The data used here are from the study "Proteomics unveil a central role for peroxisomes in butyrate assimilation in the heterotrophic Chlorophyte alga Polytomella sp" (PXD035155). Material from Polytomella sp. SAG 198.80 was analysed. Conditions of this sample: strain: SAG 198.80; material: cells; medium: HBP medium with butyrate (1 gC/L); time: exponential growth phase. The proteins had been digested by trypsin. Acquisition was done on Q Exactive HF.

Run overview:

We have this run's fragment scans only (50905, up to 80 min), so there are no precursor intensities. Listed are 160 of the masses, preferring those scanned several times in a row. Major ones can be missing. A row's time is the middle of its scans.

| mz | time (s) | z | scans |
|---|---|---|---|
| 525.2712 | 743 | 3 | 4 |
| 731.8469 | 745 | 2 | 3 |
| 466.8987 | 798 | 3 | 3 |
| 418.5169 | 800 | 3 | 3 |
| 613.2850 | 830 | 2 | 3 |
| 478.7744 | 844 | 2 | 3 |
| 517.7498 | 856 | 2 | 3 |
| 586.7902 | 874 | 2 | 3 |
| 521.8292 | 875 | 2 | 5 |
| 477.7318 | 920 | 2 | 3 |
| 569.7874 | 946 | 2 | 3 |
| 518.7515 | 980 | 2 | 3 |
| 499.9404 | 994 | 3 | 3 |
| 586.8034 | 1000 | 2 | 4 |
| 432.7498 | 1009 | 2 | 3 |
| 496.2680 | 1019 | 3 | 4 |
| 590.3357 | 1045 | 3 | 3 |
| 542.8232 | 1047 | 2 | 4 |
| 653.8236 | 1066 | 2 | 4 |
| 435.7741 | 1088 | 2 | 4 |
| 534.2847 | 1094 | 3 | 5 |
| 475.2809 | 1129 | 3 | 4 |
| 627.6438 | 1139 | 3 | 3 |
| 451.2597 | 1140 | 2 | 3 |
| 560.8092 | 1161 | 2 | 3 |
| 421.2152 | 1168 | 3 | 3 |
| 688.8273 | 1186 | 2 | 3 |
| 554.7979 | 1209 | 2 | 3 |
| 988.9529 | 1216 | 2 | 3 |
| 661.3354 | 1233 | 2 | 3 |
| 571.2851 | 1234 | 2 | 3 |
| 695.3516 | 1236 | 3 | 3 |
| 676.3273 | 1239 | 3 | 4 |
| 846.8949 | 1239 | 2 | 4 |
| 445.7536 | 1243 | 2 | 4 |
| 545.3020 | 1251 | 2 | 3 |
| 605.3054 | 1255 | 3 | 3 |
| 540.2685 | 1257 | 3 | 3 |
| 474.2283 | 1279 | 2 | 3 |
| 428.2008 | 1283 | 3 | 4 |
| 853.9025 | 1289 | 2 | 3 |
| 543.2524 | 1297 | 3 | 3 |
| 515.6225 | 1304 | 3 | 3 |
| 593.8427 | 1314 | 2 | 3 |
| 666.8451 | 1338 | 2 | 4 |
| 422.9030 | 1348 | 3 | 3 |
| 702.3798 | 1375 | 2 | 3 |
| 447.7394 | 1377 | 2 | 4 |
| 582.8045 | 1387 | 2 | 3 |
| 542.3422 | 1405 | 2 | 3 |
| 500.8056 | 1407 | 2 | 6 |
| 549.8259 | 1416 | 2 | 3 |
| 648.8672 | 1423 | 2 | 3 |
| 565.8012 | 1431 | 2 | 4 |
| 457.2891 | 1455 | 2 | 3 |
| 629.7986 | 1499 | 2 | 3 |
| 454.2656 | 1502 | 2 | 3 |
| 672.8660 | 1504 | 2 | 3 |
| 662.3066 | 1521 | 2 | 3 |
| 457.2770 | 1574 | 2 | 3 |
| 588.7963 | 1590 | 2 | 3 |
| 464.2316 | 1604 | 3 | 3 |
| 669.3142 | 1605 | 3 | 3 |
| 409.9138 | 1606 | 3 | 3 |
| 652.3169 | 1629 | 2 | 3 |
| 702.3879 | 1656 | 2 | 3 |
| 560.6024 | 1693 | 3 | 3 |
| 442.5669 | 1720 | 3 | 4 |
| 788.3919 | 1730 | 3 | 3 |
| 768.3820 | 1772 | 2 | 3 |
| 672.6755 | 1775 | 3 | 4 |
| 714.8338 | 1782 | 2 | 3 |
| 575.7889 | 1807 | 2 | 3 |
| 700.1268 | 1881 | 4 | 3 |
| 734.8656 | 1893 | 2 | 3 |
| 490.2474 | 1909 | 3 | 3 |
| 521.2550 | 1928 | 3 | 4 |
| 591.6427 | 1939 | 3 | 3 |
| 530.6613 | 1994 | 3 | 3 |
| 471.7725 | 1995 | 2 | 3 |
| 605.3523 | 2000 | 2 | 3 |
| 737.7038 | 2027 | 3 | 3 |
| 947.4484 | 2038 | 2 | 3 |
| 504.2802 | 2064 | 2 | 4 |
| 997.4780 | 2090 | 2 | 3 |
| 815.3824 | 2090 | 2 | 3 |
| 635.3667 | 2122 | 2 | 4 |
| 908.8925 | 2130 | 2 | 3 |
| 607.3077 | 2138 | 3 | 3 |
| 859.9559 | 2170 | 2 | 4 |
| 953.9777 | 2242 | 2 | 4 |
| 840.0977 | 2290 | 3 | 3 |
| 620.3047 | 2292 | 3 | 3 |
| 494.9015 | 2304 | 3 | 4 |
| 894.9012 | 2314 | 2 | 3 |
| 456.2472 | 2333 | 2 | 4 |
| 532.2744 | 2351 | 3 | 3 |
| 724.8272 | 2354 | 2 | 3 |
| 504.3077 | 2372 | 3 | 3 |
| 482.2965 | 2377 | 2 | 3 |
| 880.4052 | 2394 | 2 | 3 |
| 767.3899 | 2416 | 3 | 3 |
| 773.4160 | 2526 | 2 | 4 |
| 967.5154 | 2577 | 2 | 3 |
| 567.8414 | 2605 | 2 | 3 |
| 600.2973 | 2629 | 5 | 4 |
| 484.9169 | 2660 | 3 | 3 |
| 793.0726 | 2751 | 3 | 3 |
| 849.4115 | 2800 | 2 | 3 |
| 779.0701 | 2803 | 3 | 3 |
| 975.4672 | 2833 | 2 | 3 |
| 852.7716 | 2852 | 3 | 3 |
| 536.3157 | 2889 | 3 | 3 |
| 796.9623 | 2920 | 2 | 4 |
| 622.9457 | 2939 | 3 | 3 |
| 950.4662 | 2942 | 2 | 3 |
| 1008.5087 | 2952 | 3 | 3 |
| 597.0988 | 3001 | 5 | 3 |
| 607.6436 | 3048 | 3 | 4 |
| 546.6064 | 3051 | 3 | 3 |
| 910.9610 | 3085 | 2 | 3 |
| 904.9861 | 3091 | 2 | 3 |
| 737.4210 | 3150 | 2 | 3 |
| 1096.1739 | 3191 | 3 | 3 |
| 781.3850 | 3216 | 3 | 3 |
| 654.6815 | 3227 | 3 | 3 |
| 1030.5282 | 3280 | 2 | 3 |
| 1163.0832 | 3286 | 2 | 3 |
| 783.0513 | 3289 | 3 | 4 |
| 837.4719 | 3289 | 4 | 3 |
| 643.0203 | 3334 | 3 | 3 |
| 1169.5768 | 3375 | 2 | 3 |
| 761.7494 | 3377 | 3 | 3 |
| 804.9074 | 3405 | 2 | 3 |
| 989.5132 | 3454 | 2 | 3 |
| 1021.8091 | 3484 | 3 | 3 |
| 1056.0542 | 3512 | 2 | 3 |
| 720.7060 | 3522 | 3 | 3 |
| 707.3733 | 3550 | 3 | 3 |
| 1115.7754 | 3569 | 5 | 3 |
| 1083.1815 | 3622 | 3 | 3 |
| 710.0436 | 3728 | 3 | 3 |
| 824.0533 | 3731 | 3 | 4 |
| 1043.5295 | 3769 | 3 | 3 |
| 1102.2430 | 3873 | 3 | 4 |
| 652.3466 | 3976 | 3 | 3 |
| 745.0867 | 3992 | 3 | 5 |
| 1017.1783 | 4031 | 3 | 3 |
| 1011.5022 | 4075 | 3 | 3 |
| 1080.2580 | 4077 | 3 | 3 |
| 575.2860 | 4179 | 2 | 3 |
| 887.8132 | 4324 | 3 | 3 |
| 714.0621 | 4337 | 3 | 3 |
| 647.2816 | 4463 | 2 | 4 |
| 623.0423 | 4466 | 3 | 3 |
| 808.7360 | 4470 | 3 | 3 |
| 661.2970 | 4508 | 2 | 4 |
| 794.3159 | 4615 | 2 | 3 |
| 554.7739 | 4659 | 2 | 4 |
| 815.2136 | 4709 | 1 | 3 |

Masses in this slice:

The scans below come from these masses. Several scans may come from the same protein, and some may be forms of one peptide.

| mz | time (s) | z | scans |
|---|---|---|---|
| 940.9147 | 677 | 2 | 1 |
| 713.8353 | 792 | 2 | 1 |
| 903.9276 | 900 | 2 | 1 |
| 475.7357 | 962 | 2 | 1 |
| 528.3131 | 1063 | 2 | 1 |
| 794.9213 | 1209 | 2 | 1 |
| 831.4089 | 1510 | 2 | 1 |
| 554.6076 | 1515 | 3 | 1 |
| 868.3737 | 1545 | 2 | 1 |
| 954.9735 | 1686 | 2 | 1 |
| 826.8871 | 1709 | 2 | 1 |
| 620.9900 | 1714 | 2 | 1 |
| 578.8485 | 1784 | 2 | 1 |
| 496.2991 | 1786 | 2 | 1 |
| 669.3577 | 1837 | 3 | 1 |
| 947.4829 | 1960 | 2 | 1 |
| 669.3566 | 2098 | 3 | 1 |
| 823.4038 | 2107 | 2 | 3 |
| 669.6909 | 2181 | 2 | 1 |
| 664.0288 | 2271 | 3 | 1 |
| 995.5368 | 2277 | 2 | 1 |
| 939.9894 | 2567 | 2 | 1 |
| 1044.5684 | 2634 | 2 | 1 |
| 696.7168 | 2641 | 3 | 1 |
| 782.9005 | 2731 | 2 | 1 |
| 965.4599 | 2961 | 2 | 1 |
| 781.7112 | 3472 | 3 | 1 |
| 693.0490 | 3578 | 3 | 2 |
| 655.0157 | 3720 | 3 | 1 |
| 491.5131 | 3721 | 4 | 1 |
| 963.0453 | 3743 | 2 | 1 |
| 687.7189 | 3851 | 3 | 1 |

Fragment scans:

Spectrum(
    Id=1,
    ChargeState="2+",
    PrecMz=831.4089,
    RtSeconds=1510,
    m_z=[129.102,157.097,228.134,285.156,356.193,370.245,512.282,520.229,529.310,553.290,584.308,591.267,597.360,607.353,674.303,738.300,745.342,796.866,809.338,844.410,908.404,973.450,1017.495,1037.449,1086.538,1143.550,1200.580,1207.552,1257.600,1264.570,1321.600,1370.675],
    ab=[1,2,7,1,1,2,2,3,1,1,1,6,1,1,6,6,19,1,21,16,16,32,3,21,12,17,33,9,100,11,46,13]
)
Leading candidate: GVALGGGLEVAM(ox)AC(cam)NAR
Estimated confidence: 0.99
Other contenders: -
Fragment matches: 129.10 [a2] | 157.10 [b2] | 228.13 [b3] | 285.16 [internal-LGGG] | 512.28 [b7] | 520.23 [y4] | 591.27 [y5] | 607.35 [b8-H2O] | 674.30 [y6-CH4SO] | 738.30 [y6] | 745.34 [y7-CH4SO] | 809.34 [y7] | 844.41 [y8-CH4SO] | 908.40 [y8] | 973.45 [y9-CH4SO] | 1037.45 [y9] | 1086.54 [y10-CH4SO] | 1143.55 [y11-CH4SO] | 1200.58 [y12-CH4SO] | 1207.55 [y11] | 1257.60 [y13-CH4SO] | 1264.57 [y12] | 1321.60 [y13] | 1370.68 [y14-CH4SO]

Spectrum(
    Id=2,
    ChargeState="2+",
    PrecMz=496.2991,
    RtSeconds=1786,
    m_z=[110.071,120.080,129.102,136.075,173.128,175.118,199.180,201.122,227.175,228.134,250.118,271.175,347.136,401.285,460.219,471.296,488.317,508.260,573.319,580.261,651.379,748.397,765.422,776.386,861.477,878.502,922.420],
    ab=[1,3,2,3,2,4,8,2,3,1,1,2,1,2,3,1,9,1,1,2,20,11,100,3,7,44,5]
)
Leading candidate: ILNYSLIR
Estimated confidence: 0.99
Other contenders: -
Fragment matches: 136.08 [imm Y] | 173.13 [internal-SL-CO] | 175.12 [y1] | 199.18 [a2] | 201.12 [internal-SL] | 227.18 [b2] | 228.13 [internal-LN] | 271.18 [y2-NH3] | 401.29 [y3] | 471.30 [y4-NH3] | 488.32 [y4] | 651.38 [y5] | 748.40 [y6-NH3] | 765.42 [y6] | 861.48 [y7-NH3] | 878.50 [y7]

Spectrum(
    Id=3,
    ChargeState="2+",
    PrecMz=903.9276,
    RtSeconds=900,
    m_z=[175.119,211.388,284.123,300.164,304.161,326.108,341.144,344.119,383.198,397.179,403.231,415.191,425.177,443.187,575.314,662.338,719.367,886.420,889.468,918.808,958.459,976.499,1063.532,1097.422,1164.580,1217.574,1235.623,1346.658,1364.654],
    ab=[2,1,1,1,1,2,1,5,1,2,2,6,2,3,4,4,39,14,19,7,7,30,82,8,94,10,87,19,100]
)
Leading candidate: DGGGGVEATSSGIGSTAVER
Estimated confidence: 0.99
Other contenders: -
Fragment matches: 175.12 [y1] | 304.16 [y2] | 326.11 [b5-H2O] | 344.12 [b5] | 403.23 [y3] | 415.19 [a6] | 425.18 [b6-H2O] | 443.19 [b6] | 575.31 [y5] | 662.34 [y6] | 719.37 [y7] | 889.47 [y9] | 976.50 [y10] | 1063.53 [y11] | 1164.58 [y12] | 1235.62 [y13] | 1346.66 [y14-H2O] | 1364.65 [y14]

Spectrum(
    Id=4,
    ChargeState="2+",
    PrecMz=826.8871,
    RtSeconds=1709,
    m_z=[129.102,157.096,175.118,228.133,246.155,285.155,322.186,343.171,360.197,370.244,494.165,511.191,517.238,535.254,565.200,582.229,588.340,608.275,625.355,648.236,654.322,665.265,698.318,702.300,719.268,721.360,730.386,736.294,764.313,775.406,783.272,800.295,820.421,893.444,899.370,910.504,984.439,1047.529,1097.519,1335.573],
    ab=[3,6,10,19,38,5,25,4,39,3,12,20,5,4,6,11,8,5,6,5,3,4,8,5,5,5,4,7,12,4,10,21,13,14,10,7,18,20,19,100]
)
Compared with scan 1, the neutral mass is about 9.04 Da lighter. Shared peaks include scan 1's b2 and b3. Moved by the same mass: scan 1's y4 to 511.19, y5 to 582.23, y7 to 800.30, y8 to 899.37.
Leading candidate: GVALGGGLEVAM(ox)AC(triox)NAR
Estimated confidence: 0.90
Other contenders: -
Fragment matches: 129.10 [a2] | 157.10 [b2] | 175.12 [y1] | 228.13 [b3] | 246.16 [y2] | 285.16 [internal-LGGG] | 343.17 [y3-NH3] | 360.20 [y3] | 494.17 [y4-NH3] | 511.19 [y4] | 565.20 [y5-NH3] | 582.23 [y5] | 665.27 [y6-CH4SO] | 783.27 [y7-NH3] | 800.30 [y7] | 899.37 [y8]

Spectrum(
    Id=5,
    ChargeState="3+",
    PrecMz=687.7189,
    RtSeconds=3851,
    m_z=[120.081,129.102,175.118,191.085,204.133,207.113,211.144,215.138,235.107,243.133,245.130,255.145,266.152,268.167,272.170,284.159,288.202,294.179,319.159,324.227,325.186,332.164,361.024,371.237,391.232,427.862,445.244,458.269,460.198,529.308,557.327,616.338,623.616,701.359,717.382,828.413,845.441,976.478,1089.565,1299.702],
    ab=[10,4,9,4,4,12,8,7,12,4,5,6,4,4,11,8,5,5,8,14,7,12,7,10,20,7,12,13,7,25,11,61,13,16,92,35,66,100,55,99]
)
Leading candidate: AYLTSILPLLMQTSASVPR
Estimated confidence: 0.99
Other contenders: -
Fragment matches: 175.12 [y1] | 207.11 [a2] | 211.14 [internal-LP] | 215.14 [internal-LT] | 235.11 [b2] | 245.13 [internal-LM] | 255.15 [y2-NH3] | 272.17 [y2] | 284.16 [internal-SVP] | 324.23 [internal-ILP] | 371.24 [y3] | 458.27 [y4] | 529.31 [y5] | 616.34 [y6] | 717.38 [y7] | 828.41 [y8-NH3] | 845.44 [y8] | 976.48 [y9] | 1089.57 [y10] | 1299.70 [y12]

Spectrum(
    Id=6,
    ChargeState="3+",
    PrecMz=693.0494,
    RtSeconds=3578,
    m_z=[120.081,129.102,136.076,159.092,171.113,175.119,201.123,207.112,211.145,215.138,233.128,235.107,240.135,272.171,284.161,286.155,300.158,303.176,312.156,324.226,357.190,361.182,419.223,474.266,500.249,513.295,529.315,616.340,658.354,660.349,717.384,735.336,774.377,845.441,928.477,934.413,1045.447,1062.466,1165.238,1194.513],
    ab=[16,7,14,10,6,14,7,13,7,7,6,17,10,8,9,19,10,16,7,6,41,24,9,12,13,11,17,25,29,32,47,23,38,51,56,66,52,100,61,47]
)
Compared with scan 5, the neutral mass is about 15.99 Da heavier. The peaks in common include scan 5's b2, y1, y2, y6, y7 and y8.
Leading candidate: AYLTSILPLLM(ox)QTSASVPR
Estimated confidence: 0.90
Other contenders: -
Fragment matches: 136.08 [imm Y] | 175.12 [y1] | 207.11 [a2] | 235.11 [b2] | 272.17 [y2] | 284.16 [internal-SVP] | 300.16 [y6-NH3^2] | 324.23 [internal-ILP] | 616.34 [y6] | 658.35 [y12^2] | 717.38 [y7] | 845.44 [y8] | 928.48 [y9-CH4SO]

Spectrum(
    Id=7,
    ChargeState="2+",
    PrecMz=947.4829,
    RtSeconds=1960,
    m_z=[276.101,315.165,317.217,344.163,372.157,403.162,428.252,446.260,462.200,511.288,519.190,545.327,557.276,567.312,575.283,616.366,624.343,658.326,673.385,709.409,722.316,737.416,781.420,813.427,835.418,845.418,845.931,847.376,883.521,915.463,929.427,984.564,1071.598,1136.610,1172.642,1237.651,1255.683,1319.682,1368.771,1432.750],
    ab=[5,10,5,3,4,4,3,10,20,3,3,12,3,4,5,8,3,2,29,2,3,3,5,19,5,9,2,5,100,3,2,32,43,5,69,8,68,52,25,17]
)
Leading candidate: SVQM(ox)IM(ox)TSTPIGAVEGLK
Estimated confidence: 0.99
Other contenders: -
Fragment matches: 276.10 [internal-QM(ox)] | 315.17 [b3] | 317.22 [y3] | 428.25 [y4-H2O] | 446.26 [y4] | 462.20 [b4] | 511.29 [b5-CH4SO] | 545.33 [y5] | 557.28 [b5-H2O] | 567.31 [internal-PIGAVE] | 575.28 [b5] | 616.37 [y6] | 673.39 [y7] | 722.32 [b6] | 883.52 [y9] | 984.56 [y10] | 1071.60 [y11] | 1172.64 [y12] | 1255.68 [y13-CH4SO] | 1319.68 [y13] | 1368.77 [y14-CH4SO]

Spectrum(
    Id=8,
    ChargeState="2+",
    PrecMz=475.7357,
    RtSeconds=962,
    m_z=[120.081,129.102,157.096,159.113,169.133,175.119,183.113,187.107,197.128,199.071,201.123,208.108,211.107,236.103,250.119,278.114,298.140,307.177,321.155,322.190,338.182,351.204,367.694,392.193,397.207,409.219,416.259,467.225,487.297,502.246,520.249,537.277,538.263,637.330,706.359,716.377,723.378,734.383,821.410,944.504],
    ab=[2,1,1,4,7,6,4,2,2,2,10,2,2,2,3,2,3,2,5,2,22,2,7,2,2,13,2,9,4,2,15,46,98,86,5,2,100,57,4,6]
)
Leading candidate: (ac)-SSPVAEYR
Estimated confidence: 0.90
Other contenders: -
Fragment matches: 169.13 [internal-PV-CO] | 175.12 [y1] | 197.13 [internal-PV] | 199.07 [b2-H2O] | 321.16 [y2-NH3] | 338.18 [y2] | 367.69 [y6^2] | 397.21 [internal-PVAE] | 467.23 [y3] | 520.25 [y4-H2O] | 538.26 [y4] | 637.33 [y5] | 716.38 [y6-H2O] | 734.38 [y6] | 821.41 [y7]

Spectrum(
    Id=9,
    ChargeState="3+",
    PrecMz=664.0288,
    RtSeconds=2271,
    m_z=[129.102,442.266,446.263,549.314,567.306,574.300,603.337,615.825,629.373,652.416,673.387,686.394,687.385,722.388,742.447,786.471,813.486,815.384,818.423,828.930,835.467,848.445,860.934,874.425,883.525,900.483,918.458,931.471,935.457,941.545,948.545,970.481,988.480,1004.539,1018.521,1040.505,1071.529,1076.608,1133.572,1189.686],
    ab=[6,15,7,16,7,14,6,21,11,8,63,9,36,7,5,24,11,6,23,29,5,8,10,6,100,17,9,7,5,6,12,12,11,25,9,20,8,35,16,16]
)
Compared with scan 7, this peptide measures about 96.11 Da heavier. Shared peaks include that scan's y4, y7 and y9. Shifted by that mass: scan 7's b6 to 818.42 (b7 here).
Leading candidate: KSVQMIMTSTPIGAVEGLK
Estimated confidence: 0.90
Other contenders: -
Fragment matches: 129.10 [y1-H2O] | 442.27 [y9^2] | 446.26 [y4] | 574.30 [b5] | 673.39 [y7] | 687.39 [b6] | 786.47 [y8] | 818.42 [b7] | 883.53 [y9]

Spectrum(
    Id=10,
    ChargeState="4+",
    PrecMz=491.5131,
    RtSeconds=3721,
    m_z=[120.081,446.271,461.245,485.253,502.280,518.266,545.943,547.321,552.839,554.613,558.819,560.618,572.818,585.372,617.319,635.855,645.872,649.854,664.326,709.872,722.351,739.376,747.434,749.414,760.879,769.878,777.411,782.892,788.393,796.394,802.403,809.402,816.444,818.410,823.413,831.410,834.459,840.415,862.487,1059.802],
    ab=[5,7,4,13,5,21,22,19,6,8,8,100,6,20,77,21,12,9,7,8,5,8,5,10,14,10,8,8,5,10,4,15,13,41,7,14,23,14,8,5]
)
Leading candidate: LGLPELTLGVLPGFGGTQR, carrying a calcium ion in place of two protons (+37.947 Da) at an undetermined site
Estimated confidence: 0.40
Other contenders: -
Fragment matches: 120.08 [imm F] | 461.25 [y4] | 518.27 [y5] | 722.35 [y7] | 782.89 [y15-H2O^2] | 831.41 [y16-H2O^2] | 840.42 [y16^2]

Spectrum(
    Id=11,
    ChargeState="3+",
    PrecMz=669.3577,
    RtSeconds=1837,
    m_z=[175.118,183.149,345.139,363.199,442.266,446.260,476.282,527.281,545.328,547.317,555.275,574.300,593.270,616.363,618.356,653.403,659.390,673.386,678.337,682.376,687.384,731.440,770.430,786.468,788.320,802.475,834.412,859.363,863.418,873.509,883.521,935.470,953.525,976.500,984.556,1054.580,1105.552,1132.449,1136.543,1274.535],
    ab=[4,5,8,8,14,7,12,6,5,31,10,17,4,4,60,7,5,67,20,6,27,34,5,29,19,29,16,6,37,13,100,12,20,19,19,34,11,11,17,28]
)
Compared with scan 9, this peptide measures about 15.99 Da heavier. Shared peaks include that scan's b5, b6, y4, y7, y8, y9 and y9^2. Moved by the same mass: scan 9's b7 to 834.41.
Leading candidate: KSVQMIM(ox)TSTPIGAVEGLK
Estimated confidence: 0.99
Other contenders: -
Fragment matches: 442.27 [y9^2] | 446.26 [y4] | 545.33 [y5] | 574.30 [b5] | 616.36 [y6] | 659.39 [a6] | 673.39 [y7] | 687.38 [b6] | 786.47 [y8] | 834.41 [b7] | 883.52 [y9] | 935.47 [b8] | 1054.58 [y11-NH3]

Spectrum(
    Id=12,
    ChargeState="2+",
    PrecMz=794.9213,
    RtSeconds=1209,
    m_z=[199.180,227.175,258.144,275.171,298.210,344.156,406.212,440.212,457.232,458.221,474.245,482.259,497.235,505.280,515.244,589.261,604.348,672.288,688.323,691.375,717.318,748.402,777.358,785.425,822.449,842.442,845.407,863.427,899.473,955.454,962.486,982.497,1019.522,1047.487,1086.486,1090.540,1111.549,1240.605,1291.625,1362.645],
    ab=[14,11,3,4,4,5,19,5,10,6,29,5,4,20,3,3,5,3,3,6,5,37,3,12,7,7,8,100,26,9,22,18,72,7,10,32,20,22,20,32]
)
Leading candidate: LIASNAGVN(deam)GSVVMQK
Estimated confidence: 0.99
Other contenders: -
Fragment matches: 199.18 [a2] | 227.18 [b2] | 258.14 [y2-NH3] | 275.17 [y2] | 298.21 [b3] | 344.16 [internal-ASNA] | 406.21 [y3] | 482.26 [b5-NH3] | 505.28 [y4] | 604.35 [y5] | 691.38 [y6] | 748.40 [y7] | 845.41 [y8-H2O] | 863.43 [y8] | 962.49 [y9] | 1019.52 [y10] | 1090.54 [y11] | 1291.63 [y13] | 1362.65 [y14]

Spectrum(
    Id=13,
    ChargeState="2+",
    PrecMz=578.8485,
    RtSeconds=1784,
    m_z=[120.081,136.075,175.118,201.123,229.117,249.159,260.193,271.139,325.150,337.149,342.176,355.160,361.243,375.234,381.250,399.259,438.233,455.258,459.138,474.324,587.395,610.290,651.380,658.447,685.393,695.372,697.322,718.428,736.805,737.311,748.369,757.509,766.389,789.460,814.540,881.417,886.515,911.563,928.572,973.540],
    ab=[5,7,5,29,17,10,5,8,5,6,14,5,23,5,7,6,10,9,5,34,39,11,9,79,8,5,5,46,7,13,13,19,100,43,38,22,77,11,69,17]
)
Leading candidate: VENGVAIITLK
Estimated confidence: 0.99
Other contenders: -
Fragment matches: 201.12 [a2] | 229.12 [b2] | 260.19 [y2] | 271.14 [internal-NGV] | 325.15 [b3-H2O] | 342.18 [internal-NGVA] | 361.24 [y3] | 399.26 [y8-NH3^2] | 474.32 [y4] | 658.45 [y6] | 757.51 [y7] | 814.54 [y8] | 911.56 [y9-NH3] | 928.57 [y9]
Probably co-isolated: ANSPAMLVLSR, 2+, precursor 579.82. Ions: 175.12 [y1] | 375.23 [y3] | 718.43 [y6] | 789.46 [y7] | 886.52 [y8] | 973.54 [y9]

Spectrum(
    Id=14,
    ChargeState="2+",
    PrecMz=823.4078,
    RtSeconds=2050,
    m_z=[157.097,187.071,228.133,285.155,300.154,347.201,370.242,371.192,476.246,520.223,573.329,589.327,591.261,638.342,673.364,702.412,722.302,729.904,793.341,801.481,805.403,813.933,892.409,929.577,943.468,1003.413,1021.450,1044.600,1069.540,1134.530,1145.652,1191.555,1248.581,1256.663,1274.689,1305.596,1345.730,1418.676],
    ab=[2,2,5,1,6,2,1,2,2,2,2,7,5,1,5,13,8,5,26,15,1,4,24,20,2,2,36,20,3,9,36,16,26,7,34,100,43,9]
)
Against scan 1, this peptide measures about 16.00 Da lighter. The peaks in common include that scan's b2, b3, y4 and y5. Moved by the same mass: that scan's y6 to 722.30, y7 to 793.34, y8 to 892.41, y9 to 1021.45, y11 to 1191.56.
Leading candidate: GVALGGGLEVAMAC(cam)NAR
Estimated confidence: 0.99
Other contenders: -
Fragment matches: 157.10 [b2] | 228.13 [b3] | 285.16 [internal-LGGG] | 300.15 [internal-GLE] | 520.22 [y4] | 591.26 [y5] | 722.30 [y6] | 793.34 [y7] | 892.41 [y8] | 1021.45 [y9] | 1134.53 [y10] | 1191.56 [y11] | 1248.58 [y12] | 1305.60 [y13] | 1418.68 [y14]

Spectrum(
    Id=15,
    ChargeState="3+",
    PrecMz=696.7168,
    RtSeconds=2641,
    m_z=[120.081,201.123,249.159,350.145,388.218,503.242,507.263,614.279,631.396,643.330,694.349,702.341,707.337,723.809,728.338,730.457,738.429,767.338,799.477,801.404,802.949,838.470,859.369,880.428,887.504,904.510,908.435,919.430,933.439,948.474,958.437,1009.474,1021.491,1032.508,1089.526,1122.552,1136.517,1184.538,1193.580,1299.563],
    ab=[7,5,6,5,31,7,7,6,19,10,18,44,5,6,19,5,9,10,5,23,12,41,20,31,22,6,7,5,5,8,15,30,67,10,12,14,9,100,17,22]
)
Leading candidate: (ac)-SSPVAEYRVENGVAIITLK
Estimated confidence: 0.60
Other contenders: -
Fragment matches: 507.26 [b9-H2O^2] | 707.34 [b13-NH3^2] | 738.43 [y13^2] | 802.95 [y14^2] | 838.47 [y15^2]
Probably co-isolated: RIITFVSSIGNVINHDPETNEYLR, 4+, precursor 697.61. Ions: 631.40 [b5] | 694.35 [y5] | 730.46 [b6] | 1021.49 [y8] | 1136.52 [y9]

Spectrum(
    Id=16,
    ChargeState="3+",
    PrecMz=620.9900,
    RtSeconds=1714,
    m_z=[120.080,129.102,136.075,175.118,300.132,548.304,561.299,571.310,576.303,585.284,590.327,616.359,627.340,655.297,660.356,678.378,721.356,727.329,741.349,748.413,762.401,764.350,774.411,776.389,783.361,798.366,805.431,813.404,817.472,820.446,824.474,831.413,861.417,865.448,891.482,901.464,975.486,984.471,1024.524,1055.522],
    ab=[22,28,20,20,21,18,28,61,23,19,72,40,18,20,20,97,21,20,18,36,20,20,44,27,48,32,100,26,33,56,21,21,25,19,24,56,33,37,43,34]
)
Leading candidate: AVAAPSDPSTAAAAPSLFSK with an M+2 precursor
Estimated confidence: 0.60
Other contenders: -
Fragment matches: 120.08 [imm F] | 129.10 [y1-H2O] | 678.38 [y6] | 820.45 [y8] | 891.48 [y9]

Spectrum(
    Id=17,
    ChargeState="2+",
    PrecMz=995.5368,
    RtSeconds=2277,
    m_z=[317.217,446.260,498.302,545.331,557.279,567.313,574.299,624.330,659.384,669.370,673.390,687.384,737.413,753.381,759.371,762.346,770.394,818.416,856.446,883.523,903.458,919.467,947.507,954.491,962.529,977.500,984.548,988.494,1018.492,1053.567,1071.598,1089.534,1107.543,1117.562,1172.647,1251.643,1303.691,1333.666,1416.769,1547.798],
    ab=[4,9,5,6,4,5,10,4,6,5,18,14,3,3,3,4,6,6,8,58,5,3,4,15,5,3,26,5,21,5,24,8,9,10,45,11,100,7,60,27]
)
Same neutral mass as scan 9, in a different charge state and at about the same time. The peaks in common include that scan's b5, b6, b7, y4, y7 and y9.
Leading candidate: KSVQMIMTSTPIGAVEGLK
Estimated confidence: 0.99
Other contenders: -
Fragment matches: 317.22 [y3] | 446.26 [y4] | 545.33 [y5] | 557.28 [b5-NH3] | 567.31 [internal-PIGAVE] | 574.30 [b5] | 659.38 [a6] | 669.37 [b6-H2O] | 673.39 [y7] | 687.38 [b6] | 818.42 [b7] | 883.52 [y9] | 919.47 [b8] | 988.49 [b9-H2O] | 1071.60 [y11] | 1089.53 [b10-H2O] | 1107.54 [b10] | 1172.65 [y12] | 1303.69 [y13] | 1416.77 [y14] | 1547.80 [y15]

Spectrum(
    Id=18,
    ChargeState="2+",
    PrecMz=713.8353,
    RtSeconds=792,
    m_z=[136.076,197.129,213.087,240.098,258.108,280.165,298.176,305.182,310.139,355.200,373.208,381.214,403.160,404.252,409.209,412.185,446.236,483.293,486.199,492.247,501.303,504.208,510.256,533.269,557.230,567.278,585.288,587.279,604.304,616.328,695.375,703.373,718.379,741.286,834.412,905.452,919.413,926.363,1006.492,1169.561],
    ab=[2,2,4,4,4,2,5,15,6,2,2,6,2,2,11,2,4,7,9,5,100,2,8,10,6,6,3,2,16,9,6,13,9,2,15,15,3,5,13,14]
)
Leading candidate: EQYTAMVASGNQK
Estimated confidence: 0.99
Other contenders: -
Fragment matches: 136.08 [imm Y] | 240.10 [b2-H2O] | 258.11 [b2] | 403.16 [b3-H2O] | 446.24 [y4] | 504.21 [b4-H2O] | 533.27 [y5] | 585.29 [y11^2] | 587.28 [y6-NH3] | 604.30 [y6] | 703.37 [y7] | 834.41 [y8] | 905.45 [y9] | 1006.49 [y10] | 1169.56 [y11]

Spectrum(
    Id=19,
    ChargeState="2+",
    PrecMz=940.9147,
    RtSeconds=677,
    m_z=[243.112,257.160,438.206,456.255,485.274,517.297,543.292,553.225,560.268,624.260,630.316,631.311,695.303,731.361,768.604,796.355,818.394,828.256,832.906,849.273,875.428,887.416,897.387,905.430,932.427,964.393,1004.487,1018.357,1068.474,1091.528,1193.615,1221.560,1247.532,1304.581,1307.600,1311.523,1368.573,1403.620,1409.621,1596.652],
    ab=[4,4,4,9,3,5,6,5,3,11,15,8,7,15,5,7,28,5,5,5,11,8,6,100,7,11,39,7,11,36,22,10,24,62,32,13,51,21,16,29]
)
Leading candidate: GAGVEVGGGEGNTTAAM(ox)DGSK
Estimated confidence: 0.90
Other contenders: -
Fragment matches: 553.23 [y5] | 624.26 [y6] | 695.30 [y7] | 796.36 [y8] | 897.39 [y9] | 1068.47 [y11] | 1311.52 [y14] | 1368.57 [y15] | 1596.65 [y17]

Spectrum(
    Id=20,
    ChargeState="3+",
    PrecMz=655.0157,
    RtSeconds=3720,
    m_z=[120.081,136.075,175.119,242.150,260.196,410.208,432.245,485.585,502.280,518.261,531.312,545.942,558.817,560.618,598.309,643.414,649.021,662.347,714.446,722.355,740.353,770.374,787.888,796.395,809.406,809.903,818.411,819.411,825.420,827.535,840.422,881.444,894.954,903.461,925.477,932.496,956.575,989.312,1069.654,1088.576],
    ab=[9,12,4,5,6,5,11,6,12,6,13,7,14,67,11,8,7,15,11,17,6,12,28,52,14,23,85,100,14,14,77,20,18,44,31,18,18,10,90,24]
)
Leading candidate: LGLPELTLGVLPGFGGTQR with a potassium ion in place of a proton (+37.956 Da); the site is not settled
Estimated confidence: 0.40
Other contenders: -
Fragment matches: 120.08 [imm F] | 175.12 [y1] | 410.21 [y8^2] | 518.26 [y5] | 560.62 [y16^3] | 649.02 [parent-H2O^3] | 722.36 [y7] | 819.41 [y8] | 840.42 [y16^2] | 925.48 [y18^2] | 932.50 [b9] | 1088.58 [y11]

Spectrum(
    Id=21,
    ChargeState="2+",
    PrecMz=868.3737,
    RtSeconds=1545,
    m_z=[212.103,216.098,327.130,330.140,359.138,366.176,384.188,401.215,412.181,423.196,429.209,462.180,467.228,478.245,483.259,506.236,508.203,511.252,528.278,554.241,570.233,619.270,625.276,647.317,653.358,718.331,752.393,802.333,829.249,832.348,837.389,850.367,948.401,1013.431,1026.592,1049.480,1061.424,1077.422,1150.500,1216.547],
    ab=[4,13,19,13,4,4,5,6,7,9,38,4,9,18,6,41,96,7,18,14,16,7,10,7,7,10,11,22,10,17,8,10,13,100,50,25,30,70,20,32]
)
Leading candidate: NTNVVMPGGPGGM(ox)PGGDY
Estimated confidence: 0.80
Other contenders: NTNVVM(ox)PGGPGGMPGGDY (confidence 0.05)
Fragment matches (first sequence): 212.10 [internal-PGG] | 216.10 [b2] | 327.13 [internal-PGGD] | 330.14 [b3] | 359.14 [internal-PGGM(ox)] | 366.18 [internal-PGGPG] | 401.22 [a4] | 412.18 [b4-NH3] | 423.20 [internal-PGGPGG] | 429.21 [b4] | 508.20 [y5] | 511.25 [b5-NH3] | 528.28 [b5] | 802.33 [y9-CH4SO] | 1013.43 [y12-CH4SO] | 1077.42 [y12]

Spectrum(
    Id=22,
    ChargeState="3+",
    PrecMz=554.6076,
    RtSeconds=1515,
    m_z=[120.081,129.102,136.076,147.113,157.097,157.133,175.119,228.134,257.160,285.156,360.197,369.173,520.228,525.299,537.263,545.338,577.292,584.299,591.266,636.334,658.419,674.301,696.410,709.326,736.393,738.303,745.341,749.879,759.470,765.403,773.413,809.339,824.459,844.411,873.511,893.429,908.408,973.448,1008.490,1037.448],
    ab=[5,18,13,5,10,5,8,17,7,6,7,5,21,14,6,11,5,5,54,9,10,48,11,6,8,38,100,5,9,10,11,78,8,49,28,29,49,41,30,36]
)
Same neutral mass as scan 1, in a different charge state and at about the same time. The peaks in common include scan 1's b2, b3, y4, y5, y6, y7, y8 and y9.
Leading candidate: GVALGGGLEVAM(ox)AC(cam)NAR
Estimated confidence: 0.99
Other contenders: -
Fragment matches: 129.10 [a2] | 157.10 [b2] | 175.12 [y1] | 228.13 [b3] | 285.16 [internal-LGGG] | 360.20 [y3] | 520.23 [y4] | 591.27 [y5] | 674.30 [y6-CH4SO] | 709.33 [y14-NH3^2] | 736.39 [b9-H2O] | 738.30 [y6] | 745.34 [y7-CH4SO] | 809.34 [y7] | 844.41 [y8-CH4SO] | 908.41 [y8] | 973.45 [y9-CH4SO] | 1037.45 [y9]

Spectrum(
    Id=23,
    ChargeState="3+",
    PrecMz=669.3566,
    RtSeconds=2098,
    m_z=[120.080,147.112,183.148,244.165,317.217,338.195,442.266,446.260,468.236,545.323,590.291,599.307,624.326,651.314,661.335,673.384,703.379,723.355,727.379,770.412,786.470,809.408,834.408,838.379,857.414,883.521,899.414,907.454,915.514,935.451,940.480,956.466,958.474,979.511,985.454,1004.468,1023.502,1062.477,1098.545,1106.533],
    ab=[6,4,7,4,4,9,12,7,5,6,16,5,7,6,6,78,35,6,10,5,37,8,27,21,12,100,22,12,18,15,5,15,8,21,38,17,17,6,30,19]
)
Same precursor as scan 11, but 4 min later. A modification may sit on another residue here, which would move the fragments between the two sites. Shared peaks include scan 11's b7, y4, y5, y7, y8, y9 and y9^2.
Leading candidate: KSVQM(ox)IMTSTPIGAVEGLK
Estimated confidence: 0.99
Other contenders: -
Fragment matches: 147.11 [y1] | 317.22 [y3] | 442.27 [y9^2] | 446.26 [y4] | 468.24 [b8^2] | 545.32 [y5] | 590.29 [b5] | 673.38 [y7] | 703.38 [b6] | 786.47 [y8] | 834.41 [b7] | 883.52 [y9]

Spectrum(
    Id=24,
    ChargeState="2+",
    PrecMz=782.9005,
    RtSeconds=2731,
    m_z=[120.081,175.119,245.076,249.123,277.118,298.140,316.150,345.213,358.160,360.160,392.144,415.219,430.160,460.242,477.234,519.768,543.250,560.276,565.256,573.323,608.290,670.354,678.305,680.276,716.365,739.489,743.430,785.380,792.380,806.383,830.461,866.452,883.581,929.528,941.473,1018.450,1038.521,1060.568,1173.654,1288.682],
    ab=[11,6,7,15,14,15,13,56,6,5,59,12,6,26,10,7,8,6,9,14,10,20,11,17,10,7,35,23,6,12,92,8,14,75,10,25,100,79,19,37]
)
Leading candidate: FEDLMVSGIIDPTK
Estimated confidence: 0.99
Other contenders: -
Fragment matches: 120.08 [imm F] | 245.08 [internal-ED] | 249.12 [a2] | 277.12 [b2] | 345.21 [y3] | 358.16 [internal-EDL] | 360.16 [internal-DLM] | 392.14 [b3] | 460.24 [y4] | 573.32 [y5] | 743.43 [y7] | 830.46 [y8] | 929.53 [y9] | 1060.57 [y10] | 1173.65 [y11] | 1288.68 [y12]
Probably co-isolated: DTVVLPGVDGYFGVK, 2+, precursor 783.41. Ions: 316.15 [b3] | 415.22 [b4] | 670.35 [y6] | 785.38 [y7] | 941.47 [y9] | 1038.52 [y10]

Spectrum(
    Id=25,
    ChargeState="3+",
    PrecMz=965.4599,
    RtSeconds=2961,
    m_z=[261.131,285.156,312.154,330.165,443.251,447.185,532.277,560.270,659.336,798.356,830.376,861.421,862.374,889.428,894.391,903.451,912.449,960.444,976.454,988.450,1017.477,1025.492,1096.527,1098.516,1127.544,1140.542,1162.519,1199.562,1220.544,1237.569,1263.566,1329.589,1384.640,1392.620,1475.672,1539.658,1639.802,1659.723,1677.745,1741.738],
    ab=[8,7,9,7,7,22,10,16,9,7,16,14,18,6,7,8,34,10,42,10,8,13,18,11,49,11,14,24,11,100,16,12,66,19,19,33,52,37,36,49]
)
Leading candidate: not identified

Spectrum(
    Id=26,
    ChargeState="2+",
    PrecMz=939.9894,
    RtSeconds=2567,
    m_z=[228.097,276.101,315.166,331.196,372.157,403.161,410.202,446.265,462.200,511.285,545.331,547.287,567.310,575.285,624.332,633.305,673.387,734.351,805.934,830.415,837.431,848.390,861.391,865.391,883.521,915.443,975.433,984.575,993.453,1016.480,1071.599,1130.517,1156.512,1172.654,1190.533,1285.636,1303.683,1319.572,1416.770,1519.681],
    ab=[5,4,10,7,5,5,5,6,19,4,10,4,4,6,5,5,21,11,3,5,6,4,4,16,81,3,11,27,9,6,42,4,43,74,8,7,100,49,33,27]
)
Leading candidate: SVQM(ox)IMTSTPIGAVEGLK with an M+1 precursor
Estimated confidence: 0.99
Other contenders: -
Fragment matches: 276.10 [internal-QM(ox)] | 315.17 [b3] | 446.27 [y4] | 462.20 [b4] | 511.29 [b5-CH4SO] | 545.33 [y5] | 547.29 [a5] | 567.31 [internal-PIGAVE] | 575.29 [b5] | 673.39 [y7] | 837.43 [y16-H2O^2] | 883.52 [y9] | 984.58 [y10] | 1071.60 [y11] | 1172.65 [y12] | 1303.68 [y13] | 1416.77 [y14]

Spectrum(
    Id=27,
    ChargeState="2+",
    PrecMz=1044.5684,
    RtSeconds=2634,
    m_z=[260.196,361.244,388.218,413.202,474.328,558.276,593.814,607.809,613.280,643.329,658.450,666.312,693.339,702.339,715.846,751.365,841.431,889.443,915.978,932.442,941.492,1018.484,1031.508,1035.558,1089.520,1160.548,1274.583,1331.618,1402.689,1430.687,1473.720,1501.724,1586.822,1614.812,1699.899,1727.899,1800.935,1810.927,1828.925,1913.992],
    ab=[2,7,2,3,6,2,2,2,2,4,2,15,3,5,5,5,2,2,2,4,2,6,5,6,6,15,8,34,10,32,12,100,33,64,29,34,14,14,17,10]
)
Against scan 13, the neutral mass is about 931.44 Da heavier. Recurring here: that scan's y2, y3, y4 and y6. Shifted by that mass: scan 13's b2 to 1160.55 (b10 here).
Leading candidate: (ac)-SSPVAEYRVENGVAIITLK
Estimated confidence: 0.99
Other contenders: -
Fragment matches: 260.20 [y2] | 361.24 [y3] | 413.20 [b4] | 474.33 [y4] | 613.28 [b6] | 658.45 [y6] | 666.31 [b12^2] | 715.85 [b13^2] | 751.37 [b14^2] | 932.44 [b8] | 1031.51 [b9] | 1035.56 [parent-H2O^2] | 1160.55 [b10] | 1331.62 [b12] | 1402.69 [a13] | 1430.69 [b13] | 1473.72 [a14] | 1501.72 [b14] | 1614.81 [b15] | 1699.90 [a16] | 1727.90 [b16] | 1800.94 [a17] | 1810.93 [b17-H2O] | 1828.93 [b17]

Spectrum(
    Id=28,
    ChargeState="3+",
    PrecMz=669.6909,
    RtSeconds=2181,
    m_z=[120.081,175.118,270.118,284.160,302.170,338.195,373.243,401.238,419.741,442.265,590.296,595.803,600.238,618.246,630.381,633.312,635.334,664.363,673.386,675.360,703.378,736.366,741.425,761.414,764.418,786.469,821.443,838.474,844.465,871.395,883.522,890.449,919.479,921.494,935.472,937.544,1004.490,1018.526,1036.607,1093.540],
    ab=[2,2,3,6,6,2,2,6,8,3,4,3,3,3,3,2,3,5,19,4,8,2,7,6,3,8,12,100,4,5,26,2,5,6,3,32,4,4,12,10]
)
Leading candidate: KSVQM(ox)IMTSTPIGAVEGLK with an M+1 precursor
Estimated confidence: 0.90
Other contenders: -
Fragment matches: 442.27 [y9^2] | 590.30 [b5] | 673.39 [y7] | 703.38 [b6] | 786.47 [y8] | 883.52 [y9] | 935.47 [b8] | 1004.49 [b9-H2O]

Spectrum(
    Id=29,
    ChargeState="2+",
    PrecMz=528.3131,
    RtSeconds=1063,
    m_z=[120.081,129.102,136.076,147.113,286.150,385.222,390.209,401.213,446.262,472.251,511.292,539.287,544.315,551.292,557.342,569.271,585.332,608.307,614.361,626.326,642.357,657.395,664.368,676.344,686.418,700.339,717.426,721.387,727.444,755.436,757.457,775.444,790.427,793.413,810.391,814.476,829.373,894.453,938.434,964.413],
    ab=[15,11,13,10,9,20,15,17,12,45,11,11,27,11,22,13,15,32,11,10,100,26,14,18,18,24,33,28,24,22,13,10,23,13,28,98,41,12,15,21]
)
Leading candidate: AGLGANQAILK
Estimated confidence: 0.90
Other contenders: -
Fragment matches: 129.10 [y1-H2O] | 147.11 [y1] | 686.42 [y6] | 757.46 [y7] | 814.48 [y8]

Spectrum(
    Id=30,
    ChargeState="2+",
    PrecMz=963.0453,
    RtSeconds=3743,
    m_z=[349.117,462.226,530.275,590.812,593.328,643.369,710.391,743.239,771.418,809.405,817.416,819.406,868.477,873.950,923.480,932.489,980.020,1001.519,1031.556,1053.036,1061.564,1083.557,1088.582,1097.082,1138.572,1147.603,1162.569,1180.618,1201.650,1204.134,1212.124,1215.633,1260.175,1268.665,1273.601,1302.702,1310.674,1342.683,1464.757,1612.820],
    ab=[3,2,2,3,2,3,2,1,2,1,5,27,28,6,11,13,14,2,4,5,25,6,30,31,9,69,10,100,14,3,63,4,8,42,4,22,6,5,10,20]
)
Leading candidate: LGLPELTLGVLPGFGGTQR
Estimated confidence: 0.90
Other contenders: -
Fragment matches: 819.41 [y8] | 932.49 [y9] | 1031.56 [y10] | 1088.58 [y11] | 1201.65 [y12] | 1302.70 [y13]

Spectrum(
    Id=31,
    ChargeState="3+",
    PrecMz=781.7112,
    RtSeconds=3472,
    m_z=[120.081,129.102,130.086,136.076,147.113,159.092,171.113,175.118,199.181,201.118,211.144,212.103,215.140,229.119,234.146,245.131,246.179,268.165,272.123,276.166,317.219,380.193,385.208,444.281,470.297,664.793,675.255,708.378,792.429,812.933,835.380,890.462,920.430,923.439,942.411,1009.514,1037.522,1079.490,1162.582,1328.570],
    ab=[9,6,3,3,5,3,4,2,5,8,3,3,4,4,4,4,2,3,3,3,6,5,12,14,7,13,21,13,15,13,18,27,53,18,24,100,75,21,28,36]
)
Leading candidate: unidentified

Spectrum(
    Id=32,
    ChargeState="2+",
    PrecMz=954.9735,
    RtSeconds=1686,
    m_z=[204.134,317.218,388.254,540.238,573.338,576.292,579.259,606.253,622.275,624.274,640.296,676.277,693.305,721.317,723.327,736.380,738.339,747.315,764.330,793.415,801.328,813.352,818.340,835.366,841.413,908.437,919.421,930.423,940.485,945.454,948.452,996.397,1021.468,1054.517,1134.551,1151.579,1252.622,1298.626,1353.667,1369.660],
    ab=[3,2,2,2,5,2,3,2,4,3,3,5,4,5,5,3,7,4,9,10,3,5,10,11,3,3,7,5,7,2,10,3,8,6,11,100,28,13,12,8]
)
Leading candidate: VLDNNTTPNFGYNAAIGK
Estimated confidence: 0.99
Other contenders: -
Fragment matches: 204.13 [y2] | 317.22 [y3] | 388.25 [y4] | 573.34 [y6] | 576.29 [y11^2] | 640.30 [b6-NH3] | 793.42 [y8] | 940.49 [y9] | 1054.52 [y10] | 1134.55 [y11-NH3] | 1151.58 [y11] | 1252.62 [y12] | 1353.67 [y13]

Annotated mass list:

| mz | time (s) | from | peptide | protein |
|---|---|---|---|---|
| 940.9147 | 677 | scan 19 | GAGVEVGGGEGNTTAAM(ox)DGSK | Uncharacterized protein (A0A7S0V052) |
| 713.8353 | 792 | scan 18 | EQYTAMVASGNQK | S5 DRBM domain-containing protein (A0A7S0YAF8) |
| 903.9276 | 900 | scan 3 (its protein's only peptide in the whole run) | DGGGGVEATSSGIGSTAVER | Uncharacterized protein (A0A7S0YHT3) (rests on one peptide) |
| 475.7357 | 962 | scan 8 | (ac)-SSPVAEYR | 3-hydroxyacyl-CoA dehydrogenase (A0A7S0UTE4) |
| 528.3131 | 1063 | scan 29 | AGLGANQAILK | Uncharacterized protein (A0A7S0V052) |
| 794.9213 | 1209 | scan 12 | LIASNAGVN(deam)GSVVMQK | Uncharacterized protein (A0A7S0VJG3) |
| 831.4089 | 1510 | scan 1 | GVALGGGLEVAM(ox)AC(cam)NAR | 3-hydroxyacyl-CoA dehydrogenase (A0A7S0UTE4) |
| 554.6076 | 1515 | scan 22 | GVALGGGLEVAM(ox)AC(cam)NAR | 3-hydroxyacyl-CoA dehydrogenase (A0A7S0UTE4) |
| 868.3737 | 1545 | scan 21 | NTNVVMPGGPGGM(ox)PGGDY (site uncertain) | Uncharacterized protein (A0A7S0VJG3) |
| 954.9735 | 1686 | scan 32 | VLDNNTTPNFGYNAAIGK | Uncharacterized protein (A0A7S0VJG3) |
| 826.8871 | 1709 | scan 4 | GVALGGGLEVAM(ox)AC(triox)NAR | 3-hydroxyacyl-CoA dehydrogenase (A0A7S0UTE4) |
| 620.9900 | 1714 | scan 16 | AVAAPSDPSTAAAAPSLFSK with an M+2 precursor (uncertain) | Uncharacterized protein (A0A7S0V052), if the peptide is right |
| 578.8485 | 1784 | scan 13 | VENGVAIITLK | 3-hydroxyacyl-CoA dehydrogenase (A0A7S0UTE4) |
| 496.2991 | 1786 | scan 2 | ILNYSLIR | Brix domain-containing protein (A0A7S0V488) |
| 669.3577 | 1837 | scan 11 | KSVQMIM(ox)TSTPIGAVEGLK | 3-hydroxyacyl-CoA dehydrogenase (A0A7S0UTE4) |
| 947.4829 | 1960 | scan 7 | SVQM(ox)IM(ox)TSTPIGAVEGLK | 3-hydroxyacyl-CoA dehydrogenase (A0A7S0UTE4) |
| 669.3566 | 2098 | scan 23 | KSVQM(ox)IMTSTPIGAVEGLK | 3-hydroxyacyl-CoA dehydrogenase (A0A7S0UTE4) |
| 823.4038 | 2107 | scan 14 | GVALGGGLEVAMAC(cam)NAR | 3-hydroxyacyl-CoA dehydrogenase (A0A7S0UTE4) |
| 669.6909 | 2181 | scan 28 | KSVQM(ox)IMTSTPIGAVEGLK with an M+1 precursor | 3-hydroxyacyl-CoA dehydrogenase (A0A7S0UTE4) |
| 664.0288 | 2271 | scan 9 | KSVQMIMTSTPIGAVEGLK | 3-hydroxyacyl-CoA dehydrogenase (A0A7S0UTE4) |
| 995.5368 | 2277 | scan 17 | KSVQMIMTSTPIGAVEGLK | 3-hydroxyacyl-CoA dehydrogenase (A0A7S0UTE4) |
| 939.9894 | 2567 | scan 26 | SVQM(ox)IMTSTPIGAVEGLK with an M+1 precursor | 3-hydroxyacyl-CoA dehydrogenase (A0A7S0UTE4) |
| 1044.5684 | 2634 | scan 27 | (ac)-SSPVAEYRVENGVAIITLK | 3-hydroxyacyl-CoA dehydrogenase (A0A7S0UTE4) |
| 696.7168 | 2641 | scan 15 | (ac)-SSPVAEYRVENGVAIITLK (uncertain) | 3-hydroxyacyl-CoA dehydrogenase (A0A7S0UTE4), if the peptide is right |
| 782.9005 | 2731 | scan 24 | FEDLMVSGIIDPTK | Uncharacterized protein (A0A7S0VJG3) |
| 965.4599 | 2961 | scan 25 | unknown | - |
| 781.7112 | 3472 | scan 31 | unknown | - |
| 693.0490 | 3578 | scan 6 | AYLTSILPLLM(ox)QTSASVPR | Uncharacterized protein (A0A7S0V052) |
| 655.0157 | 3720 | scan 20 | LGLPELTLGVLPGFGGTQR plus a potassium ion in place of a proton (+37.956 Da), site not determined (only a guess) | 3-hydroxyacyl-CoA dehydrogenase (A0A7S0UTE4), if the peptide is right |
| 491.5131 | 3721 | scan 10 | LGLPELTLGVLPGFGGTQR with a calcium ion in place of two protons (+37.947 Da) (unlocalised) (only a guess) | 3-hydroxyacyl-CoA dehydrogenase (A0A7S0UTE4), if the peptide is right |
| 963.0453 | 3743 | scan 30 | LGLPELTLGVLPGFGGTQR | 3-hydroxyacyl-CoA dehydrogenase (A0A7S0UTE4) |
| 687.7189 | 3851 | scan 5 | AYLTSILPLLMQTSASVPR | Uncharacterized protein (A0A7S0V052) |

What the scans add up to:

- Scans 1, 4, 7, 8, 9, 11, 13, 14, 17, 22, 23, 26, 27, 28 and 30: 7 peptides of 3-hydroxyacyl-CoA dehydrogenase (PPAR00522_LOCUS4198, A0A7S0UTE4, Polytomella parva). These scans cover residues 2-20, 104-120, 128-146 and 155-173 of its 747 residues. Scans 10, 15 and 20 may belong here too.
- Scans 5, 6, 19 and 29: 3 peptides of Uncharacterized protein (PPAR00522_LOCUS9930, A0A7S0V052, Polytomella parva). These scans cover residues 12-22, 314-334 and 355-373 of its 1057 residues. Scan 16 may belong here too.
- Scans 12, 21, 24 and 32: 4 peptides of Uncharacterized protein (PPAR00522_LOCUS17685, A0A7S0VJG3, Polytomella parva). These scans cover residues 490-537 and 568-585 of its 585 residues.